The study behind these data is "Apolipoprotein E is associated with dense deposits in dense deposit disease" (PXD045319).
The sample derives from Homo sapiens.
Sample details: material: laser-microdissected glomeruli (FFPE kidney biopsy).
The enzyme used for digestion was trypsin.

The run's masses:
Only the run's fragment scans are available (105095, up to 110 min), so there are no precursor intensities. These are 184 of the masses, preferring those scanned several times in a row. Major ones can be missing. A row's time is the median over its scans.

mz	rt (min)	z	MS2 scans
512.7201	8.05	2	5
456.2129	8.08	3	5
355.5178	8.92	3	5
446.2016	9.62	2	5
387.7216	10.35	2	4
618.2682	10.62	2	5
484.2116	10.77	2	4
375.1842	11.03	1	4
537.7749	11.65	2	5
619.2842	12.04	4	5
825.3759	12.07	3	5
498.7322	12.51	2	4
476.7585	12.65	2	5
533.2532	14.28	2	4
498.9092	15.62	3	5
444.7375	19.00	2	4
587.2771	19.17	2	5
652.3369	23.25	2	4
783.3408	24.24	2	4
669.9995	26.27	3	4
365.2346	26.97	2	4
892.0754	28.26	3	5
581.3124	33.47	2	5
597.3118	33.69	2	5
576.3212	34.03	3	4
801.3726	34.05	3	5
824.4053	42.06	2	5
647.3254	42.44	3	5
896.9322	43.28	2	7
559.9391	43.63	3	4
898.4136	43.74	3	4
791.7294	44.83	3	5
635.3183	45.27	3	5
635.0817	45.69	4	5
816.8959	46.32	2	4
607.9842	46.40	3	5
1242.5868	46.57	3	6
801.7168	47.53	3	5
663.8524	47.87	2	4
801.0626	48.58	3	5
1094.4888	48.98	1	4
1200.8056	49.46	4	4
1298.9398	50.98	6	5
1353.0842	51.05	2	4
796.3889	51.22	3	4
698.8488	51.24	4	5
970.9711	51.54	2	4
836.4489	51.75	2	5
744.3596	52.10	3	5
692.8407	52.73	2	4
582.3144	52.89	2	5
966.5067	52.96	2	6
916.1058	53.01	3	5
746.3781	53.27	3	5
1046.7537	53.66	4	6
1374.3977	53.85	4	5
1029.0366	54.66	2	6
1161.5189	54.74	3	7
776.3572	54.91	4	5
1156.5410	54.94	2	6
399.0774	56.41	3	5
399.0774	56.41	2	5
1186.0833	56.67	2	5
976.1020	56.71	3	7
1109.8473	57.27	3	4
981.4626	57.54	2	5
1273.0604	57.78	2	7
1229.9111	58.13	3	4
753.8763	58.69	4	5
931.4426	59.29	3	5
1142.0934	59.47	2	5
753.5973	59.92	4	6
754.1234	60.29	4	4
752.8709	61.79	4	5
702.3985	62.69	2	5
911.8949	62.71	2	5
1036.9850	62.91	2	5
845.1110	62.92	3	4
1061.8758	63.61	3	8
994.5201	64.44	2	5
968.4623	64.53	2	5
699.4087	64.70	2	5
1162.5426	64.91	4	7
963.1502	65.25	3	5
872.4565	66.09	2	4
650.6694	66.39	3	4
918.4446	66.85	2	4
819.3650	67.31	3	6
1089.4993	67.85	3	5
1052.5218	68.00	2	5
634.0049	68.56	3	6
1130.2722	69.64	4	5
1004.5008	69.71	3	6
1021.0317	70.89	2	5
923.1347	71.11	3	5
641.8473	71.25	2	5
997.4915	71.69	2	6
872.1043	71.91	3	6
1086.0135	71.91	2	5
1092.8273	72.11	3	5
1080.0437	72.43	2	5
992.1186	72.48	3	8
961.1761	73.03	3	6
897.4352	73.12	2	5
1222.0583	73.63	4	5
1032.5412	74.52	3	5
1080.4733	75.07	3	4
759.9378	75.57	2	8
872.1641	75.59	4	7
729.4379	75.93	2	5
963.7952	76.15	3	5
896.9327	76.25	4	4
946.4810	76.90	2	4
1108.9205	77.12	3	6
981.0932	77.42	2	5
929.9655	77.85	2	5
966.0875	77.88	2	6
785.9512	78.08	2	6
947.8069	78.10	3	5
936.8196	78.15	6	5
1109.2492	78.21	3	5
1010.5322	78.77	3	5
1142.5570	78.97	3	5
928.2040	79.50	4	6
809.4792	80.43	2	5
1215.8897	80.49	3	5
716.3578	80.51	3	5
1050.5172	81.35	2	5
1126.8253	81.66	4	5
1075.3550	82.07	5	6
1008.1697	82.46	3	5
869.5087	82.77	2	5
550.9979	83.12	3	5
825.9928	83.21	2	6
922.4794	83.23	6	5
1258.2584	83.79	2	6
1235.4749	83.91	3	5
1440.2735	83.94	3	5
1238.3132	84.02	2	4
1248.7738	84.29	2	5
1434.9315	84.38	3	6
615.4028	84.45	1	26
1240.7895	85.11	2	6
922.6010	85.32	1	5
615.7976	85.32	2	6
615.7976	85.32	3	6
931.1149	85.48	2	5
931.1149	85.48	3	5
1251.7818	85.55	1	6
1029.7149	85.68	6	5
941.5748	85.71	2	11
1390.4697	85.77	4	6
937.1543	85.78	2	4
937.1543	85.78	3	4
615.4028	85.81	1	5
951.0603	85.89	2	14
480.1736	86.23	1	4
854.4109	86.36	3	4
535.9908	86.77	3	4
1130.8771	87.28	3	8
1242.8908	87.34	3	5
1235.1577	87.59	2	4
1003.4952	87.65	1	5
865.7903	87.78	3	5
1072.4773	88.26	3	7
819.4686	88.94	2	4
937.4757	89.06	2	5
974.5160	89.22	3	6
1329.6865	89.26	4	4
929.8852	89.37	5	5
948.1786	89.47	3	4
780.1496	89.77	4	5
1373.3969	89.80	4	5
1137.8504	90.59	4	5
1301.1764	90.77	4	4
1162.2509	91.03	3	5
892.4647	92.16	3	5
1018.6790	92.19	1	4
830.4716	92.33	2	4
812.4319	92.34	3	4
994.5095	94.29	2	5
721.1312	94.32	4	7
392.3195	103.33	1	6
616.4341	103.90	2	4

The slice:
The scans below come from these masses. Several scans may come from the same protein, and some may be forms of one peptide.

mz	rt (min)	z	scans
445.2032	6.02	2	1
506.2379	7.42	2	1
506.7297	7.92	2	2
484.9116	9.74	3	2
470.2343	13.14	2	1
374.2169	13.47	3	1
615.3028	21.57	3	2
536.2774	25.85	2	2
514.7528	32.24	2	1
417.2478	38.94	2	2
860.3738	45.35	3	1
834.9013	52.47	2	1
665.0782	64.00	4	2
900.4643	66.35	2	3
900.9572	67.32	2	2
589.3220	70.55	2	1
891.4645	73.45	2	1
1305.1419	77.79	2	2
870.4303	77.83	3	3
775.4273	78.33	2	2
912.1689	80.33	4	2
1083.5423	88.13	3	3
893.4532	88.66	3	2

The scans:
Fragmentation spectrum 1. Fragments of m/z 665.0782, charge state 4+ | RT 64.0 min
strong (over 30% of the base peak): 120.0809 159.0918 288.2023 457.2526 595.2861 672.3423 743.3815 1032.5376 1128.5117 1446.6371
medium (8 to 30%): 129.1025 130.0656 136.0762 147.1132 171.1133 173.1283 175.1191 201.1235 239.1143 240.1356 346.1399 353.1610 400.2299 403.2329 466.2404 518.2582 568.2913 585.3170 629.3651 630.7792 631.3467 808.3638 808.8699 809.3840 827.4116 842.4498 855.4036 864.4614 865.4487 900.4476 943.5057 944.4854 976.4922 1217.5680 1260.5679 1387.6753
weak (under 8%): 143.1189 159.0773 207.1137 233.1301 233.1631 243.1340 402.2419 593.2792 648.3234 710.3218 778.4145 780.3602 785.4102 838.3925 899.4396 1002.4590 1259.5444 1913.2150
Fragment ions: y1 +R at 175.1191, y4 +PAG at 400.2299, y5 +G at 457.2526, y6 +Q at 585.3170, y7 +S at 672.3423, y8 +A at 743.3815, y9 +V at 842.4498, y10 +T at 943.5057, b10 at 1128.5117, b11 +M at 1259.5444, b14²⁺ +WLG at 808.3638, b23³⁺ at 809.3840, y6-NH3 at 568.2913, W immonium at 159.0918
Best candidate: NDPGHHIIEDMWLGVTVASQGPAGR (prob. 99%)

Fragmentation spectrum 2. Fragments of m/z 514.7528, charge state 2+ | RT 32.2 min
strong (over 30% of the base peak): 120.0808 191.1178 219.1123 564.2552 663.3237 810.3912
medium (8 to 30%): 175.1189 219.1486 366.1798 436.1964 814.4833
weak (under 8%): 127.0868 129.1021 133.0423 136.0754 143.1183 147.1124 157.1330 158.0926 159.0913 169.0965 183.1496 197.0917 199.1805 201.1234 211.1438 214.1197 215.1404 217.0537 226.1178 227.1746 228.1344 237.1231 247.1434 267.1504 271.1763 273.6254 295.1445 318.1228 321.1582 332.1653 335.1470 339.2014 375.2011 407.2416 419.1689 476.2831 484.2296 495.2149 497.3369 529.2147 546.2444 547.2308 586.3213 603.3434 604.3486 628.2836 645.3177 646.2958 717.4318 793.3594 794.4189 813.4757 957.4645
Fragment ions: y1 +R at 175.1189, y2 +C[Carbamidomethyl] at 335.1470, y3 +T at 436.1964, y4 +Q at 564.2552, y5 +V at 663.3237, y5²⁺ at 332.1653, y6 +F at 810.3912, y7 +F at 957.4645, b2 +AF at 219.1123, b3 +F at 366.1798, y1-NH3 at 158.0926, y2-NH3 at 318.1228, y3-NH3 at 419.1689, y4-H2O at 546.2444, y4-NH3 at 547.2308, y4-H2O²⁺ at 273.6254, y5-H2O at 645.3177, y5-NH3 at 646.2958, y6-NH3 at 793.3594, a2 at 191.1178, internal FV-CO at 219.1486, internal VQ at 228.1344, internal FV at 247.1434, internal FF-CO at 267.1504, internal FF at 295.1445, internal FVQ at 375.2011, F immonium at 120.0808, C(cam) immonium at 133.0423
Best candidate: AFFVQTC[Carbamidomethyl]R (prob. 99%)

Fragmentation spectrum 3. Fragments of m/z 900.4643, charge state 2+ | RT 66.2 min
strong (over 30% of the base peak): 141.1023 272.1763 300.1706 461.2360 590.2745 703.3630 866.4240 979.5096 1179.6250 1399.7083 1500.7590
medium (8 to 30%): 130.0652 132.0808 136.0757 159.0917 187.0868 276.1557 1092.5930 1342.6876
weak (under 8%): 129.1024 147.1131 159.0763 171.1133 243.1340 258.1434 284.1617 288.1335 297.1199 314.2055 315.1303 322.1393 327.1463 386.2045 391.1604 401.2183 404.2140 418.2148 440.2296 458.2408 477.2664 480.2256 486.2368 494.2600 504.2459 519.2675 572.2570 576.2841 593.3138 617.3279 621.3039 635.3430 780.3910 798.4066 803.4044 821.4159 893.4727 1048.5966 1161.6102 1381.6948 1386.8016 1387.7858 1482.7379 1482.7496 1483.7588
Fragment ions: y1 +K at 147.1131, y2 +E at 276.1557, y3 +Q at 404.2140, y4 +G at 461.2360, y5 +E at 590.2745, y6 +L at 703.3630, y7 +Y at 866.4240, y8 +L at 979.5096, y9 +L at 1092.5930, y10 +S at 1179.6250, y11 +Y at 1342.6876, y12 +G at 1399.7083, y13 +T at 1500.7590, b2 +LW at 300.1706, b3 +T at 401.2183, b4 +G at 458.2408, b5 +Y at 621.3039, b7 +SL at 821.4159, y1-H2O at 129.1024, y2-H2O at 258.1434, y3-H2O at 386.2045, y10-H2O at 1161.6102, y12-H2O at 1381.6948, y13-H2O at 1482.7496, b4-H2O at 440.2296, b7-H2O at 803.4044, a2 at 272.1763, internal TG at 159.0763, internal LE at 243.1340, internal WT at 288.1335, internal EGQ-H2O at 297.1199, internal SLL at 314.2055, internal EGQ at 315.1303, internal TGY at 322.1393, Y immonium at 136.0757, W immonium at 159.0917, y13-H2O iso1 at 1483.7588
Best candidate: LWTGYSLLYLEGQEK (prob. 99%)

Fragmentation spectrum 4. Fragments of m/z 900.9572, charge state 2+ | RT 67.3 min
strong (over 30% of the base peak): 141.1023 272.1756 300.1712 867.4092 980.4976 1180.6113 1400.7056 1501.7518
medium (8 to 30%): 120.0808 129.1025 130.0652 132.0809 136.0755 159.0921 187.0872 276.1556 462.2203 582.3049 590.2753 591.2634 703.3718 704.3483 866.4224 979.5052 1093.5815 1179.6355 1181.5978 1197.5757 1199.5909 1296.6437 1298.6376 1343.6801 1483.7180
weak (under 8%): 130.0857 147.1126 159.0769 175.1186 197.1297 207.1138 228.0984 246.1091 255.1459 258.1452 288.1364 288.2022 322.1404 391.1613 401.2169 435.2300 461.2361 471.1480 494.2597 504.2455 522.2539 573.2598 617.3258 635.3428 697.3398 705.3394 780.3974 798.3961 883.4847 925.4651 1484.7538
Relative to scan 3, the neutral mass is about 0.99 Da heavier. Shared peaks include scan 3's b2, b3, y1 and y2. Shifted by that mass: scan 3's y4 to 462.2203, y5 to 591.2634, y6 to 704.3483, y7 to 867.4092, y8 to 980.4976.
Fragment ions: y1 +K at 147.1126, y2 +E at 276.1556, y4 +GQ[Deamidated] at 462.2203, y5 +E at 591.2634, y6 +L at 704.3483, y7 +Y at 867.4092, y8 +L at 980.4976, y9 +L at 1093.5815, y10 +S at 1180.6113, y11 +Y at 1343.6801, y12 +G at 1400.7056, y13 +T at 1501.7518, b2 +LW at 300.1712, b3 +T at 401.2169, y1-H2O at 129.1025, y1-NH3 at 130.0857, y2-H2O at 258.1452, y5-H2O at 573.2598, y13-H2O at 1483.7180, a2 at 272.1756, internal TG at 159.0769, internal WT at 288.1364, internal TGY at 322.1404, Y immonium at 136.0755, W immonium at 159.0921
Best candidate: LWTGYSLLYLEGQ[Deamidated]EK (prob. 98%)

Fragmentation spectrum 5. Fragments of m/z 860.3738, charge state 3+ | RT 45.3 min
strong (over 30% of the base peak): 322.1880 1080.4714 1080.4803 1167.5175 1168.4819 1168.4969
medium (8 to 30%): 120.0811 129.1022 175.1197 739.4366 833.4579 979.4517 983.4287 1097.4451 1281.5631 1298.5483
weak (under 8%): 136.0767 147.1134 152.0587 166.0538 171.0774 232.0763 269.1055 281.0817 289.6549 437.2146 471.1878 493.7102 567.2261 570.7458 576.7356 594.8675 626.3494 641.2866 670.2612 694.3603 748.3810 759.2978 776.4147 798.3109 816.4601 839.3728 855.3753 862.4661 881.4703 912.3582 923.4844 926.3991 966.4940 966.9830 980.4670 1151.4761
Fragment ions: y1 +R at 175.1197, y2 +F at 322.1880, y3 +D at 437.2146, y6 +C[Carbamidomethyl]LE at 839.3728, y7 +S at 926.3991, y8 +G at 983.4287, y9 +P at 1080.4803, y10 +S at 1167.5175, y11 +M at 1298.5483, b2 +MH at 269.1055, b7 at 670.2612, b8 +Q at 798.3109, b10 +GG at 912.3582, b12 +GQ at 1097.4451, b13 +A at 1168.4819, b14 +L at 1281.5631, b14²⁺ at 641.2866, F immonium at 120.0811
Best candidate: MHTGAGDQGGGQALMSPGSC[Carbamidomethyl]LEDFR (prob. 99%)

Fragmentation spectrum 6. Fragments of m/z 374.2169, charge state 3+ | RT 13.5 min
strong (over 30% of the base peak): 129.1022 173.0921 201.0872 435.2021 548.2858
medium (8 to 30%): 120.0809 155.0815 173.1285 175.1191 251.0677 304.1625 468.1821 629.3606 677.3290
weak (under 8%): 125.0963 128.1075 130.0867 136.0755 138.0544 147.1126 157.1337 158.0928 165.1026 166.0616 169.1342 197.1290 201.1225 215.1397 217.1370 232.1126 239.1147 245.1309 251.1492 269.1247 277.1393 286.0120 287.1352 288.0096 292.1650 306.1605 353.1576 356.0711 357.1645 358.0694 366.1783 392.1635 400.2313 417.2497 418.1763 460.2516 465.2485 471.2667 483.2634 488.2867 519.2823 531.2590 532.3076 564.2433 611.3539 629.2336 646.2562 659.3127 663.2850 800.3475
Fragment ions: none
Best candidate: unidentified

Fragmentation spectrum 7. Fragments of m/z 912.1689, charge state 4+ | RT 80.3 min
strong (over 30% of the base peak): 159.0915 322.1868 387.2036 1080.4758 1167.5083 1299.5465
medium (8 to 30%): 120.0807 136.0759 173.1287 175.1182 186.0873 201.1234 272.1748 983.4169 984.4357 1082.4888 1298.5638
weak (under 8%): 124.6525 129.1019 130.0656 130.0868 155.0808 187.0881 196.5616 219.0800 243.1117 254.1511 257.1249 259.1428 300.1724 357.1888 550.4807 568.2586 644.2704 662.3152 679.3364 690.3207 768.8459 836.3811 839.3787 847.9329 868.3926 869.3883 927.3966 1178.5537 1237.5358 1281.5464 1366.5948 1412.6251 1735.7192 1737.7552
Relative to scan 5, this peptide measures about 1066.55 Da heavier. Shared peaks include scan 5's y1, y2, y6, y8, y9, y10 and y11.
Fragment ions: y1 +R at 175.1182, y2 +F at 322.1868, y5 +LED at 679.3364, y6 +C[Carbamidomethyl] at 839.3787, y8 +GS at 983.4169, y9 +P at 1080.4758, y10 +S at 1167.5083, y11 +M at 1298.5638, b2 +SL at 201.1234, b3 +W at 387.2036, b21²⁺ at 1082.4888, y5-NH3 at 662.3152, y11-NH3 at 1281.5464, a2 at 173.1287, internal PG at 155.0808, internal QG at 186.0873, internal MS at 219.0800, internal GQA at 257.1249, internal LW-CO at 272.1748, internal LW at 300.1724, internal WIG at 357.1888, internal PGSC[Carbamidomethyl]LE at 644.2704, F immonium at 120.0807, Y immonium at 136.0759, W immonium at 159.0915
Best candidate: SLWIGYSFLMHTGAGDQGGGQALMSPGSC[Carbamidomethyl]LEDFR (prob. 90%)

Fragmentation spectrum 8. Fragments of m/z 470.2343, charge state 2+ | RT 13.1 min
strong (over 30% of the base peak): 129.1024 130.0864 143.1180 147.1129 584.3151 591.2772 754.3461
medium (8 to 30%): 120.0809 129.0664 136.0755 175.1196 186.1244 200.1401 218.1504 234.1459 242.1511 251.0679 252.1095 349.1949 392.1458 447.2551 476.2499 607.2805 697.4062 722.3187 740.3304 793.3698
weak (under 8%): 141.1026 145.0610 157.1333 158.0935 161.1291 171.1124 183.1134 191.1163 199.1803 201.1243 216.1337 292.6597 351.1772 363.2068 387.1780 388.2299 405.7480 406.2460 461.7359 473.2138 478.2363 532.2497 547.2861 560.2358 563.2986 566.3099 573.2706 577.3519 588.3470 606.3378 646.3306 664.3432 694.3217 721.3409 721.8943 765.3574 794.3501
Fragment ions: none
Best candidate: not identified

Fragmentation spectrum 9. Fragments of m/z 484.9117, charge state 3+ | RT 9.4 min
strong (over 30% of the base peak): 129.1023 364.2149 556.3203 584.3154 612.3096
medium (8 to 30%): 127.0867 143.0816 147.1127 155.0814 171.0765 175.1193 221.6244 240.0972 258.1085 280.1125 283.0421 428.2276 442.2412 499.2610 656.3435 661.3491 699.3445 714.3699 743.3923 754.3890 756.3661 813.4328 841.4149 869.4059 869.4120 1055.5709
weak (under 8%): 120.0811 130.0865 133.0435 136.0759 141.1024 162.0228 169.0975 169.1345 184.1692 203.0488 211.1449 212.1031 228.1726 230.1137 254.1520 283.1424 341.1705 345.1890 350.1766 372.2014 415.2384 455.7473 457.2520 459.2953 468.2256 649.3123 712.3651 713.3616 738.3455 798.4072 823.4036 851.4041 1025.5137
Fragment ions: y1 +R at 175.1193, y3 +P[Oxidation]G at 345.1890, y4 +P at 442.2412, y4²⁺ at 221.6244, y5 +G at 499.2610, y6 +P[Oxidation] at 612.3096, y7 +S at 699.3445, y7²⁺ at 350.1766, y8 +G at 756.3661, y9 +P[Oxidation] at 869.4120, y11 +GV at 1025.5137, b4 at 428.2276, b6 +GV at 584.3154, b8 +P[Oxidation]G at 754.3890, b9 +S at 841.4149, y7-H2O²⁺ at 341.1705, y9-H2O at 851.4041, b5-NH3 at 468.2256, b9-H2O at 823.4036, a6 at 556.3203, internal GP-CO at 127.0867, internal P[Oxidation]G-CO at 143.0816, internal GP at 155.0814, internal P[Oxidation]G at 171.0765, internal P[Oxidation]GS-H2O at 240.0972, internal P[Oxidation]GS at 258.1085
Best candidate: RGVDGVP[Oxidation]GSP[Oxidation]GPP[Oxidation]GR (prob. 75%)

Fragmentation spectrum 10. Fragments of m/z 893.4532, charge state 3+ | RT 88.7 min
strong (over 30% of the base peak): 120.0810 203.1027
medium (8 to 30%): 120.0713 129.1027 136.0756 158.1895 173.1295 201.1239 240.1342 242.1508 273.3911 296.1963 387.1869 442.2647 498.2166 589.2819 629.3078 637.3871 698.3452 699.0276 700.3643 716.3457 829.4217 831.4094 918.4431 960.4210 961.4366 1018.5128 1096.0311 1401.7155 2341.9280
Fragment ions: y2 +PS at 203.1027, y5 +EKE at 589.2819, y7 +LE at 831.4094, y8 +S at 918.4431, b2 +LS at 201.1239, b4 +IQ at 442.2647, b3-H2O at 296.1963, a2 at 173.1295, internal IQ at 242.1508, internal EEK at 387.1869, F immonium at 120.0810
Best candidate: LSIQPLTQEEFDFVLSLEEKEPS (prob. 90%)

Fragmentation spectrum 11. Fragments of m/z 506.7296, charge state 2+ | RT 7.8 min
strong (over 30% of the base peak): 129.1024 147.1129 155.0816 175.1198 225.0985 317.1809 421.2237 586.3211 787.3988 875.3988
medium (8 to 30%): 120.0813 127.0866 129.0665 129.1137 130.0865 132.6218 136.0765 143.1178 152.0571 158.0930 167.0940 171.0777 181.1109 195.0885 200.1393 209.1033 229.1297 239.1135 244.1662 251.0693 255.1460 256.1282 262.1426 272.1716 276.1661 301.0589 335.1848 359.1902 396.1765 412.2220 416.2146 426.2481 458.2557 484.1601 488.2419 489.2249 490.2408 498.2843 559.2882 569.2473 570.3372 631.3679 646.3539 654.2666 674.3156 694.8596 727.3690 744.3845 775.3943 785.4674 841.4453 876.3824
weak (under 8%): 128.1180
Fragment ions: y1 +K at 147.1129, y2 +N[Deamidated] at 262.1426, y3 +P at 359.1902, y4 +G at 416.2146, y8 at 875.3988, b2 +HG at 195.0885, b4 +EC[Carbamidomethyl] at 484.1601, b6 +IG at 654.2666, y1-H2O at 129.1024, y1-NH3 at 130.0865, a2 at 167.0940
Best candidate: HGEC[Carbamidomethyl]IGPN[Deamidated]K (prob. 99%)

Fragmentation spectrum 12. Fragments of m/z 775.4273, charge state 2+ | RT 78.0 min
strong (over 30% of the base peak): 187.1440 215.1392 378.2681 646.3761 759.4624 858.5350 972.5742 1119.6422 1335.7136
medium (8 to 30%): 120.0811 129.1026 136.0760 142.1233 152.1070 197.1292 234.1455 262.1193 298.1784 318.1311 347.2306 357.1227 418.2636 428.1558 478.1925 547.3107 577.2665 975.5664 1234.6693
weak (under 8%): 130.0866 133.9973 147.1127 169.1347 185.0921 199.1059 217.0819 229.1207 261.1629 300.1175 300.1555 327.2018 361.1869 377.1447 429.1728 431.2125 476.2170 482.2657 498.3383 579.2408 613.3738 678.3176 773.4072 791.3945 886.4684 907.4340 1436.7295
Fragment ions: y1 +K at 147.1127, y2 +S at 234.1455, y3 +L at 347.2306, y4 +A at 418.2636, y5 +E at 547.3107, y6 +V at 646.3761, y7 +I at 759.4624, y8 +V at 858.5350, y9 +N at 972.5742, y10 +F at 1119.6422, y11 +D at 1234.6693, y12 +T at 1335.7136, b2 +LT at 215.1392, b4 +TD at 431.2125, b7 +FNV at 791.3945, y1-H2O at 129.1026, y1-NH3 at 130.0866, b2-H2O at 197.1292, b3-H2O at 298.1784, b8-H2O at 886.4684, a2 at 187.1440, internal TD at 217.0819, internal VE at 229.1207, internal FN at 262.1193, internal TTD-H2O at 300.1175, internal VEA at 300.1555, internal TTD at 318.1311, internal NVI at 327.2018, internal FNV at 361.1869, internal DFN at 377.1447, internal DFNV at 476.2170, internal TDFN at 478.1925, F immonium at 120.0811
Best candidate: LTTDFNVIVEALSK (prob. 99%)

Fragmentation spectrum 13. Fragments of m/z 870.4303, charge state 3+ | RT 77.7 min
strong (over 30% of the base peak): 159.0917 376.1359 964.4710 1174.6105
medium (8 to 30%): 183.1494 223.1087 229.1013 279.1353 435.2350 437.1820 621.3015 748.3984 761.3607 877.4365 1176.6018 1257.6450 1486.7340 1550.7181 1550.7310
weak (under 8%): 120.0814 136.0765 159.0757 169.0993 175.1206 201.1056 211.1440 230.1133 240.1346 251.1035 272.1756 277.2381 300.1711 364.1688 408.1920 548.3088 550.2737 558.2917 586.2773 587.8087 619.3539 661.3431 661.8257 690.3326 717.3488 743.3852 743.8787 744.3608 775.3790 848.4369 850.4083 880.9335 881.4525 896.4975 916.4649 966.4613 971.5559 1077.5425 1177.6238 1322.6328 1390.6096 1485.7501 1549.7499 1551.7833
Fragment ions: y2 +PY at 279.1353, y3 +R at 435.2350, y4 +I at 548.3088, y5 +A at 619.3539, y6 +E at 748.3984, y7 +E at 877.4365, y8 +S at 964.4710, y9 +L at 1077.5425, y10 +P at 1174.6105, y10²⁺ at 587.8087, y13 +PM[Oxidation]M at 1549.7499, y13²⁺ at 775.3790, b2 +SY at 251.1035, b3 +W at 437.1820, b4 +L at 550.2737, b5 +A at 621.3015, b8 +SAA at 850.4083, y13-CH4SO at 1485.7501, b6-H2O at 690.3326, b7-H2O at 761.3607, a2 at 223.1087, internal AS at 159.0757, internal PL-CO at 183.1494, internal MP-CO at 201.1056, internal PL at 211.1440, internal MP at 229.1013, internal ASA at 230.1133, internal AAP at 240.1346, internal WL-CO at 272.1756, internal WL at 300.1711, internal PM[Oxidation]M at 376.1359, Y immonium at 136.0765, W immonium at 159.0917
Best candidate: SYWLASAAPLPM[Oxidation]MPLSEEAIRPY (prob. 45%); or SYWLASAAPLPMM[Oxidation]PLSEEAIRPY (prob. 40%); or SYWLASAAPLP[Oxidation]MMPLSEEAIRPY (prob. 10%)
Too few site-determining ions to place the modification firmly.

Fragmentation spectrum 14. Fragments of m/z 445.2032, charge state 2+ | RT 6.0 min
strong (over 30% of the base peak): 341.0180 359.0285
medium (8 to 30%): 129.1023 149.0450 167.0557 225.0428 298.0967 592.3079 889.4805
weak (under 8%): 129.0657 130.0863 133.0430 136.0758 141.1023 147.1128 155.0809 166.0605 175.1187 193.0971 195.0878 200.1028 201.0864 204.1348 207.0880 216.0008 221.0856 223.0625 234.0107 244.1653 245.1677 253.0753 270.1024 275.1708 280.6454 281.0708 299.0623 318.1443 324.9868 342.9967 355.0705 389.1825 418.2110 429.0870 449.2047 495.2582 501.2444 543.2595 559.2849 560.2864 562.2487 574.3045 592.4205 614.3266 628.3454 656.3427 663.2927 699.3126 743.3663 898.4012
Fragment ions: y1 +K at 147.1128, y2 +G at 204.1348, y3 +A at 275.1708, y5 +GY at 495.2582, y6 +P at 592.3079, b2 +C[Carbamidomethyl]H at 298.0967, y1-H2O at 129.1023, y1-NH3 at 130.0863, a1 at 133.0430, a2 at 270.1024, Y immonium at 136.0758
Best candidate: C[Carbamidomethyl]HPGYAGK (prob. 90%)

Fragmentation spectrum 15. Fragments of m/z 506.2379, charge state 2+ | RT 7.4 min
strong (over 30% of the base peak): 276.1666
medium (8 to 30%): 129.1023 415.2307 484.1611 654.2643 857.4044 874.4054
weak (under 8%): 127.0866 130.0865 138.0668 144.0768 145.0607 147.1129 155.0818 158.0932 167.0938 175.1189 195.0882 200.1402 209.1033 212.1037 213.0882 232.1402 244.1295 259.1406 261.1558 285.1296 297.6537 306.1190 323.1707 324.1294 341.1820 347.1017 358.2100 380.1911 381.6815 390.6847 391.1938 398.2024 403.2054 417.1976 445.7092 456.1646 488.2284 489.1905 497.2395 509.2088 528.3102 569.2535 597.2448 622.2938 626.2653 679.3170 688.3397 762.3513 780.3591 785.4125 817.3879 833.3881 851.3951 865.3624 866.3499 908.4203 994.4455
Compared with scan 11, the neutral mass is about 0.98 Da lighter. Recurring here: that scan's b2, b4, b6 and y1. Moved by the same mass: scan 11's y2 to 261.1558, y3 to 358.2100, y4 to 415.2307, y8 to 874.4054.
Fragment ions: y1 +K at 147.1129, y2 +N at 261.1558, y3 +P at 358.2100, y4 +G at 415.2307, y5 +I at 528.3102, y6 +C[Carbamidomethyl] at 688.3397, y7 +E at 817.3879, y8 +G at 874.4054, b2 +HG at 195.0882, b3 +E at 324.1294, b4 +C[Carbamidomethyl] at 484.1611, b5 +I at 597.2448, b6 +G at 654.2643, b8 +PN at 865.3624, y1-H2O at 129.1023, y1-NH3 at 130.0865, y2-NH3 at 244.1295, y3-NH3 at 341.1820, y4-NH3 at 398.2024, b3-H2O at 306.1190, a2 at 167.0938, a4 at 456.1646, a5 at 569.2535, parent-H2O²⁺ at 497.2395, internal GEC[Carbamidomethyl] at 347.1017
Best candidate: HGEC[Carbamidomethyl]IGPNK (prob. 99%)

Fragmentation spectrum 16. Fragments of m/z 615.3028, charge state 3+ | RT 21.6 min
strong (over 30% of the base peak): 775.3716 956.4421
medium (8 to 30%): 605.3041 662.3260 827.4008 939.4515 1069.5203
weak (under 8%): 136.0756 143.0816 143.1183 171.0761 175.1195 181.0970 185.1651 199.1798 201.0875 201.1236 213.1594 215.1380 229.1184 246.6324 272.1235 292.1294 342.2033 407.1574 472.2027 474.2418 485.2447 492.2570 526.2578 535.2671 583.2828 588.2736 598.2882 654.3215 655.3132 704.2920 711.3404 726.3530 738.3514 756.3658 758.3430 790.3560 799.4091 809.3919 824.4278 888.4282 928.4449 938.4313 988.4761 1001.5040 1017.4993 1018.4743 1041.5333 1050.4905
Fragment ions: y1 +R at 175.1195, y4 +P[Oxidation]GF at 492.2570, y4²⁺ at 246.6324, y5 +P[Oxidation] at 605.3041, y6 +G at 662.3260, y7 +P[Oxidation] at 775.3716, y9 +EI at 1017.4993, b5 at 485.2447, b6 +P[Oxidation] at 598.2882, b7 +G at 655.3132, b8 +T at 756.3658, b9 +A at 827.4008, b10 +E at 956.4421, b11 +I at 1069.5203, b11²⁺ at 535.2671, y5-NH3 at 588.2736, y7-NH3 at 758.3430, b8-H2O at 738.3514, b9-H2O at 809.3919, b10-H2O at 938.4313, b11-H2O²⁺ at 526.2578, b12-NH3²⁺ at 583.2828, a9 at 799.4091, a10 at 928.4449, a11 at 1041.5333, internal P[Oxidation]G-CO at 143.0816, internal P[Oxidation]G at 171.0761, internal AE at 201.0875, internal P[Oxidation]GT at 272.1235, internal P[Oxidation]GTAE at 472.2027
Best candidate: GRP[Oxidation]GTP[Oxidation]GTAEIP[Oxidation]GP[Oxidation]P[Oxidation]GFR (prob. 70%)

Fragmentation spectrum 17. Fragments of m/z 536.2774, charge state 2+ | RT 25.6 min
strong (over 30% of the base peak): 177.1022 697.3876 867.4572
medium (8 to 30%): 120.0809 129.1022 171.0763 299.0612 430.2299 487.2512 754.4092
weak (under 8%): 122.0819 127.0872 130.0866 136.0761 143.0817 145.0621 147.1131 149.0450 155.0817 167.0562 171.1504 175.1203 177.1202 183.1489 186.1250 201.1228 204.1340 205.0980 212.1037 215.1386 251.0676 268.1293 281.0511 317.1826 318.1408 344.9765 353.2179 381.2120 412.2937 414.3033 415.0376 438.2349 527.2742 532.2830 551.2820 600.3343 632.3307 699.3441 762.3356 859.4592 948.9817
Fragment ions: y1 +K at 147.1131, y2 +G at 204.1340, y3 +P[Oxidation] at 317.1826, y4 +P[Oxidation] at 430.2299, y5 +G at 487.2512, y6 +L at 600.3343, y7 +P at 697.3876, y8 +G at 754.4092, y9 +P[Oxidation] at 867.4572, b2 +GF at 205.0980, y1-H2O at 129.1022, y1-NH3 at 130.0866, y2-H2O at 186.1250, a2 at 177.1022, parent-H2O²⁺ at 527.2742, internal GP-CO at 127.0872, internal P[Oxidation]G-CO at 143.0817, internal GP at 155.0817, internal P[Oxidation]G at 171.0763, internal P[Oxidation]GP at 268.1293, internal P[Oxidation]GPL at 381.2120, internal P[Oxidation]GPLG at 438.2349, internal P[Oxidation]GPLGP[Oxidation] at 551.2820, F immonium at 120.0809
Best candidate: GFP[Oxidation]GPLGP[Oxidation]P[Oxidation]GK (prob. 90%)

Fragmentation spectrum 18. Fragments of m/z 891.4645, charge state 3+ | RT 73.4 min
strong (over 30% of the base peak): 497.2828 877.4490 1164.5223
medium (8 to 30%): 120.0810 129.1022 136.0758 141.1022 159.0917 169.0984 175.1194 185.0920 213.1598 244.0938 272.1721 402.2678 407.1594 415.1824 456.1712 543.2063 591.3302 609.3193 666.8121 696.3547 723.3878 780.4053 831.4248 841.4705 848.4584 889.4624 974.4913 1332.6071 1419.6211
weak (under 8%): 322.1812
Fragment ions: y1 +R at 175.1194, y2 +P at 272.1721, y5 +PGA at 497.2828, y7 +PE at 723.3878, y8 +G at 780.4053, y9 +P at 877.4490, y12 +DGD at 1164.5223, y14 +PA at 1332.6071, y14²⁺ at 666.8121, b2 +VL at 213.1598, b8 at 841.4705, internal PA-CO at 141.1022, internal PA at 169.0984, internal SP at 185.0920, internal ADG at 244.0938, internal AEDV at 415.1824, internal PADGD at 456.1712
Best candidate: VLLSLAEDVLTVSPADGDPGPEPGAPR (prob. 90%)

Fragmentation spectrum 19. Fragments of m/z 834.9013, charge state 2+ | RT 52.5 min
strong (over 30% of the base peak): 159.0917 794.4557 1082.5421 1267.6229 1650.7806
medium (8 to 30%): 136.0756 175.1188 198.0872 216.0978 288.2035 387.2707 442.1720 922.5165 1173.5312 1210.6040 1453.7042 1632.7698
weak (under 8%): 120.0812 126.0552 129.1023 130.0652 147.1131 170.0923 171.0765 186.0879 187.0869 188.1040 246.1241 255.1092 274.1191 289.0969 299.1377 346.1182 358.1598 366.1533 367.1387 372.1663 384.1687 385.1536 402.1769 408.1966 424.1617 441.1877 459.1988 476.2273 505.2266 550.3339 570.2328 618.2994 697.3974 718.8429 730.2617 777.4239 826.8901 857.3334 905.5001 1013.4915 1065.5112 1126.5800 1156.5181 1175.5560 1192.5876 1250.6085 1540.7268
Fragment ions: y1 +R at 175.1188, y2 +L at 288.2035, y3 +V at 387.2707, y4 +Y at 550.3339, y5 +F at 697.3974, y6 +P at 794.4557, y7 +Q at 922.5165, y8 +C[Carbamidomethyl] at 1082.5421, y9 +Q at 1210.6040, y10 +G at 1267.6229, y11 +W at 1453.7042, y12 +S at 1540.7268, b2 +QS at 216.0978, b3 +W at 402.1769, b4 +G at 459.1988, y6-NH3 at 777.4239, y8-NH3 at 1065.5112, y10-NH3 at 1250.6085, y11-NH3²⁺ at 718.8429, b2-H2O at 198.0872, b3-H2O at 384.1687, b3-NH3 at 385.1536, b4-H2O at 441.1877, b4-NH3 at 442.1720, b5-NH3 at 570.2328, b6-NH3 at 730.2617, b7-H2O at 857.3334, a2 at 188.1040, internal GQ at 186.0879, internal SW-CO at 246.1241, internal SW at 274.1191, internal QC[Carbamidomethyl] at 289.0969, internal GQC[Carbamidomethyl] at 346.1182, internal WGQ at 372.1663, F immonium at 120.0812, Y immonium at 136.0756, W immonium at 159.0917
Best candidate: QSWGQC[Carbamidomethyl]QPFYVLR (prob. 99%)

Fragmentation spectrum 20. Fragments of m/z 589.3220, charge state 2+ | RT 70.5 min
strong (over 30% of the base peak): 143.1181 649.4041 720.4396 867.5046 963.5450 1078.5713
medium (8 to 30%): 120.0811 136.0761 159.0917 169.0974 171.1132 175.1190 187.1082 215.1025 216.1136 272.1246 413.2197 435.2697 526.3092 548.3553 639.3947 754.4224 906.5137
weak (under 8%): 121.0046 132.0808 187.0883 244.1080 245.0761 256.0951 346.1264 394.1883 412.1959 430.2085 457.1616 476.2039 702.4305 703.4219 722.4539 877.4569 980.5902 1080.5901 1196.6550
Fragment ions: y1 +R at 175.1190, y3 +FL at 435.2697, y4 +L at 548.3553, y5 +T at 649.4041, y6 +A at 720.4396, y7 +W at 906.5137, y8 +G at 963.5450, y9 +N[Deamidated] at 1078.5713, b2 +VN[Deamidated] at 215.1025, b3 +G at 272.1246, y6-H2O at 702.4305, y6-NH3 at 703.4219, a2 at 187.1082, internal GW-CO at 216.1136, internal GW at 244.1080, F immonium at 120.0811, W immonium at 159.0917
Best candidate: VN[Deamidated]GWATLFLR (prob. 99%)

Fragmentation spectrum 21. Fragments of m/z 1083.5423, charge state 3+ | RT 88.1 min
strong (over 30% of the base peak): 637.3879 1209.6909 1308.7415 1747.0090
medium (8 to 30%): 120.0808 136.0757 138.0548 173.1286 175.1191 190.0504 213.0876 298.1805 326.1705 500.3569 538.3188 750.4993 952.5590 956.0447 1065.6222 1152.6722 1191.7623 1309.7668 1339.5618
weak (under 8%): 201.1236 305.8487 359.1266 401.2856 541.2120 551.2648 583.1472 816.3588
Fragment ions: y1 +R at 175.1191, y3 +LL at 401.2856, y4 +V at 500.3569, y6 +HI at 750.4993, y8 +SD at 952.5590, y10 +SL at 1152.6722, y11 +G at 1209.6909, y16 at 1747.0090, b2 +SL at 201.1236, b12 at 1339.5618, b8-H2O at 816.3588, a2 at 173.1286, internal PD at 213.0876, internal PDL at 326.1705, F immonium at 120.0808, Y immonium at 136.0757
Best candidate: SLSGQM[Oxidation]DVDENFYPDLLVGSLSDHIVLLR (prob. 90%)

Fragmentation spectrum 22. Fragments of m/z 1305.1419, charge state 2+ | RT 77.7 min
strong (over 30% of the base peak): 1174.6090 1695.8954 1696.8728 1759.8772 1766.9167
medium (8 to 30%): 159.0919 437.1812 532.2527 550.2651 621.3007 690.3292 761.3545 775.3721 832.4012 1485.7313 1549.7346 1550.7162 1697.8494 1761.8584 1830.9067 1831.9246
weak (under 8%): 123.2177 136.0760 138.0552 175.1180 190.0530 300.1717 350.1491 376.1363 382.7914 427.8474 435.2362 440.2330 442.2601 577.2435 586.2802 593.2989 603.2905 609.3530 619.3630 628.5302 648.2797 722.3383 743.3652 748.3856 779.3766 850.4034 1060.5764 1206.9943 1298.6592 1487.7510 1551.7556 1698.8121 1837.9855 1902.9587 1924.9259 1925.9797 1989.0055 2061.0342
Fragment ions: y3 +RPY at 435.2362, y5 +AI at 619.3630, y10 at 1174.6090, y13 +PM[Oxidation]M at 1549.7346, y13²⁺ at 775.3721, y15 +PL at 1759.8772, y16 +A at 1830.9067, y18 +SA at 1989.0055, b3 +SYW at 437.1812, b4 +L at 550.2651, b5 +A at 621.3007, b7 +SA at 779.3766, b8 +A at 850.4034, y13-CH4SO at 1485.7313, y16-CH4SO at 1766.9167, b4-H2O at 532.2527, b5-H2O at 603.2905, b6-H2O at 690.3292, b7-H2O at 761.3545, b8-H2O at 832.4012, internal WL at 300.1717, internal YW at 350.1491, internal PM[Oxidation]M at 376.1363, Y immonium at 136.0760, W immonium at 159.0919, y16 iso1 at 1831.9246
Best candidate: SYWLASAAPLPM[Oxidation]MPLSEEAIRPY (prob. 50%); or SYWLASAAPLPMM[Oxidation]PLSEEAIRPY (prob. 30%); or SYWLASAAPLP[Oxidation]MMPLSEEAIRPY (prob. 5%)
Too few site-determining ions to place the modification firmly.

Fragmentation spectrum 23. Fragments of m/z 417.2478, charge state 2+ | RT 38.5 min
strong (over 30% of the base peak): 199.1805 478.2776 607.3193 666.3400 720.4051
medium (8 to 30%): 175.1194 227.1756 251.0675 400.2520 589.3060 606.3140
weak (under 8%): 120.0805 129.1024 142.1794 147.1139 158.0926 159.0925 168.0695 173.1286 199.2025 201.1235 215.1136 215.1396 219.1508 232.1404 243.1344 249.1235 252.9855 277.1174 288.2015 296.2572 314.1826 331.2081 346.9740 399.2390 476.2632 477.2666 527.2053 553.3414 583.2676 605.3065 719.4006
Fragment ions: y1 +R at 175.1194, y2 +G at 232.1404, y3 +V at 331.2081, y4 +F at 478.2776, y5 +E at 607.3193, y6 +L at 720.4051, b2 +IL at 227.1756, y1-NH3 at 158.0926, y2-NH3 at 215.1136, y3-NH3 at 314.1826, y5-H2O at 589.3060, a2 at 199.1805, internal LE-CO at 215.1396, internal LE at 243.1344, internal EF-CO at 249.1235, internal EF at 277.1174, F immonium at 120.0805
Best candidate: ILEFVGR (prob. 99%)

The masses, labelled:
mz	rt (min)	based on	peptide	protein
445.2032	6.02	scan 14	C[Carbamidomethyl]HPGYAGK	NPNT
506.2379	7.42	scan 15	HGEC[Carbamidomethyl]IGPNK	NPNT
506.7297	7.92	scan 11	HGEC[Carbamidomethyl]IGPN[Deamidated]K	NPNT
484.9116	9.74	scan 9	RGVDGVP[Oxidation]GSP[Oxidation]GPP[Oxidation]GR (uncertain)	COL4A4, if the peptide is right
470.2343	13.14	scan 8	unknown	-
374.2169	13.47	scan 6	unknown	-
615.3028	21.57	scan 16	GRP[Oxidation]GTP[Oxidation]GTAEIP[Oxidation]GP[Oxidation]P[Oxidation]GFR (uncertain)	COL4A4, if the peptide is right
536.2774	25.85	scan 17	GFP[Oxidation]GPLGP[Oxidation]P[Oxidation]GK	COL4A4
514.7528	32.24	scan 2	AFFVQTC[Carbamidomethyl]R	HMGB1 (or a close relative)
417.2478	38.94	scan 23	ILEFVGR	SULT1A1 (or a close relative)
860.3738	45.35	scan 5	MHTGAGDQGGGQALMSPGSC[Carbamidomethyl]LEDFR	COL4A4
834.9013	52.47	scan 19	QSWGQC[Carbamidomethyl]QPFYVLR	a variant or close relative of NPNT
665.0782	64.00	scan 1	NDPGHHIIEDMWLGVTVASQGPAGR	ITGA3
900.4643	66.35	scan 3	LWTGYSLLYLEGQEK	COL4A4
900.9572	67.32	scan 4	LWTGYSLLYLEGQ[Deamidated]EK	COL4A4
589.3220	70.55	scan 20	VN[Deamidated]GWATLFLR	ITGA3
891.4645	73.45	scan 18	VLLSLAEDVLTVSPADGDPGPEPGAPR	SNTA1
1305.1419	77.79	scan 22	SYWLASAAPLPM[Oxidation]MPLSEEAIRPY (site uncertain)	COL4A4
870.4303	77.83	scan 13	SYWLASAAPLPM[Oxidation]MPLSEEAIRPY (site uncertain)	COL4A4
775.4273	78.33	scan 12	LTTDFNVIVEALSK	SSB
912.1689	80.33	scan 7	SLWIGYSFLMHTGAGDQGGGQALMSPGSC[Carbamidomethyl]LEDFR	COL4A4
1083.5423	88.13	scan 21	SLSGQM[Oxidation]DVDENFYPDLLVGSLSDHIVLLR	ITGA3
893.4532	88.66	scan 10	LSIQPLTQEEFDFVLSLEEKEPS	THYN1

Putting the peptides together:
- Scans 1, 20 and 21: 3 peptides of Integrin alpha-3 (ITGA3, P26006). These scans cover residues 112-136, 433-461 and 950-959 of its 1051 residues.
- Scans 3, 4, 5, 7, 13, 17 and 22: 5 peptides of Collagen alpha-4(IV) chain (COL4A4, P53420). These scans cover residues 613-623, 1487-1501, 1540-1562 and 1594-1627 of its 1690 residues. Scans 9 and 16 may belong here too.
- Scans 11, 14, 15 and 19: 3 peptides of Nephronectin (NPNT, Q6UXI9) or of its close relatives.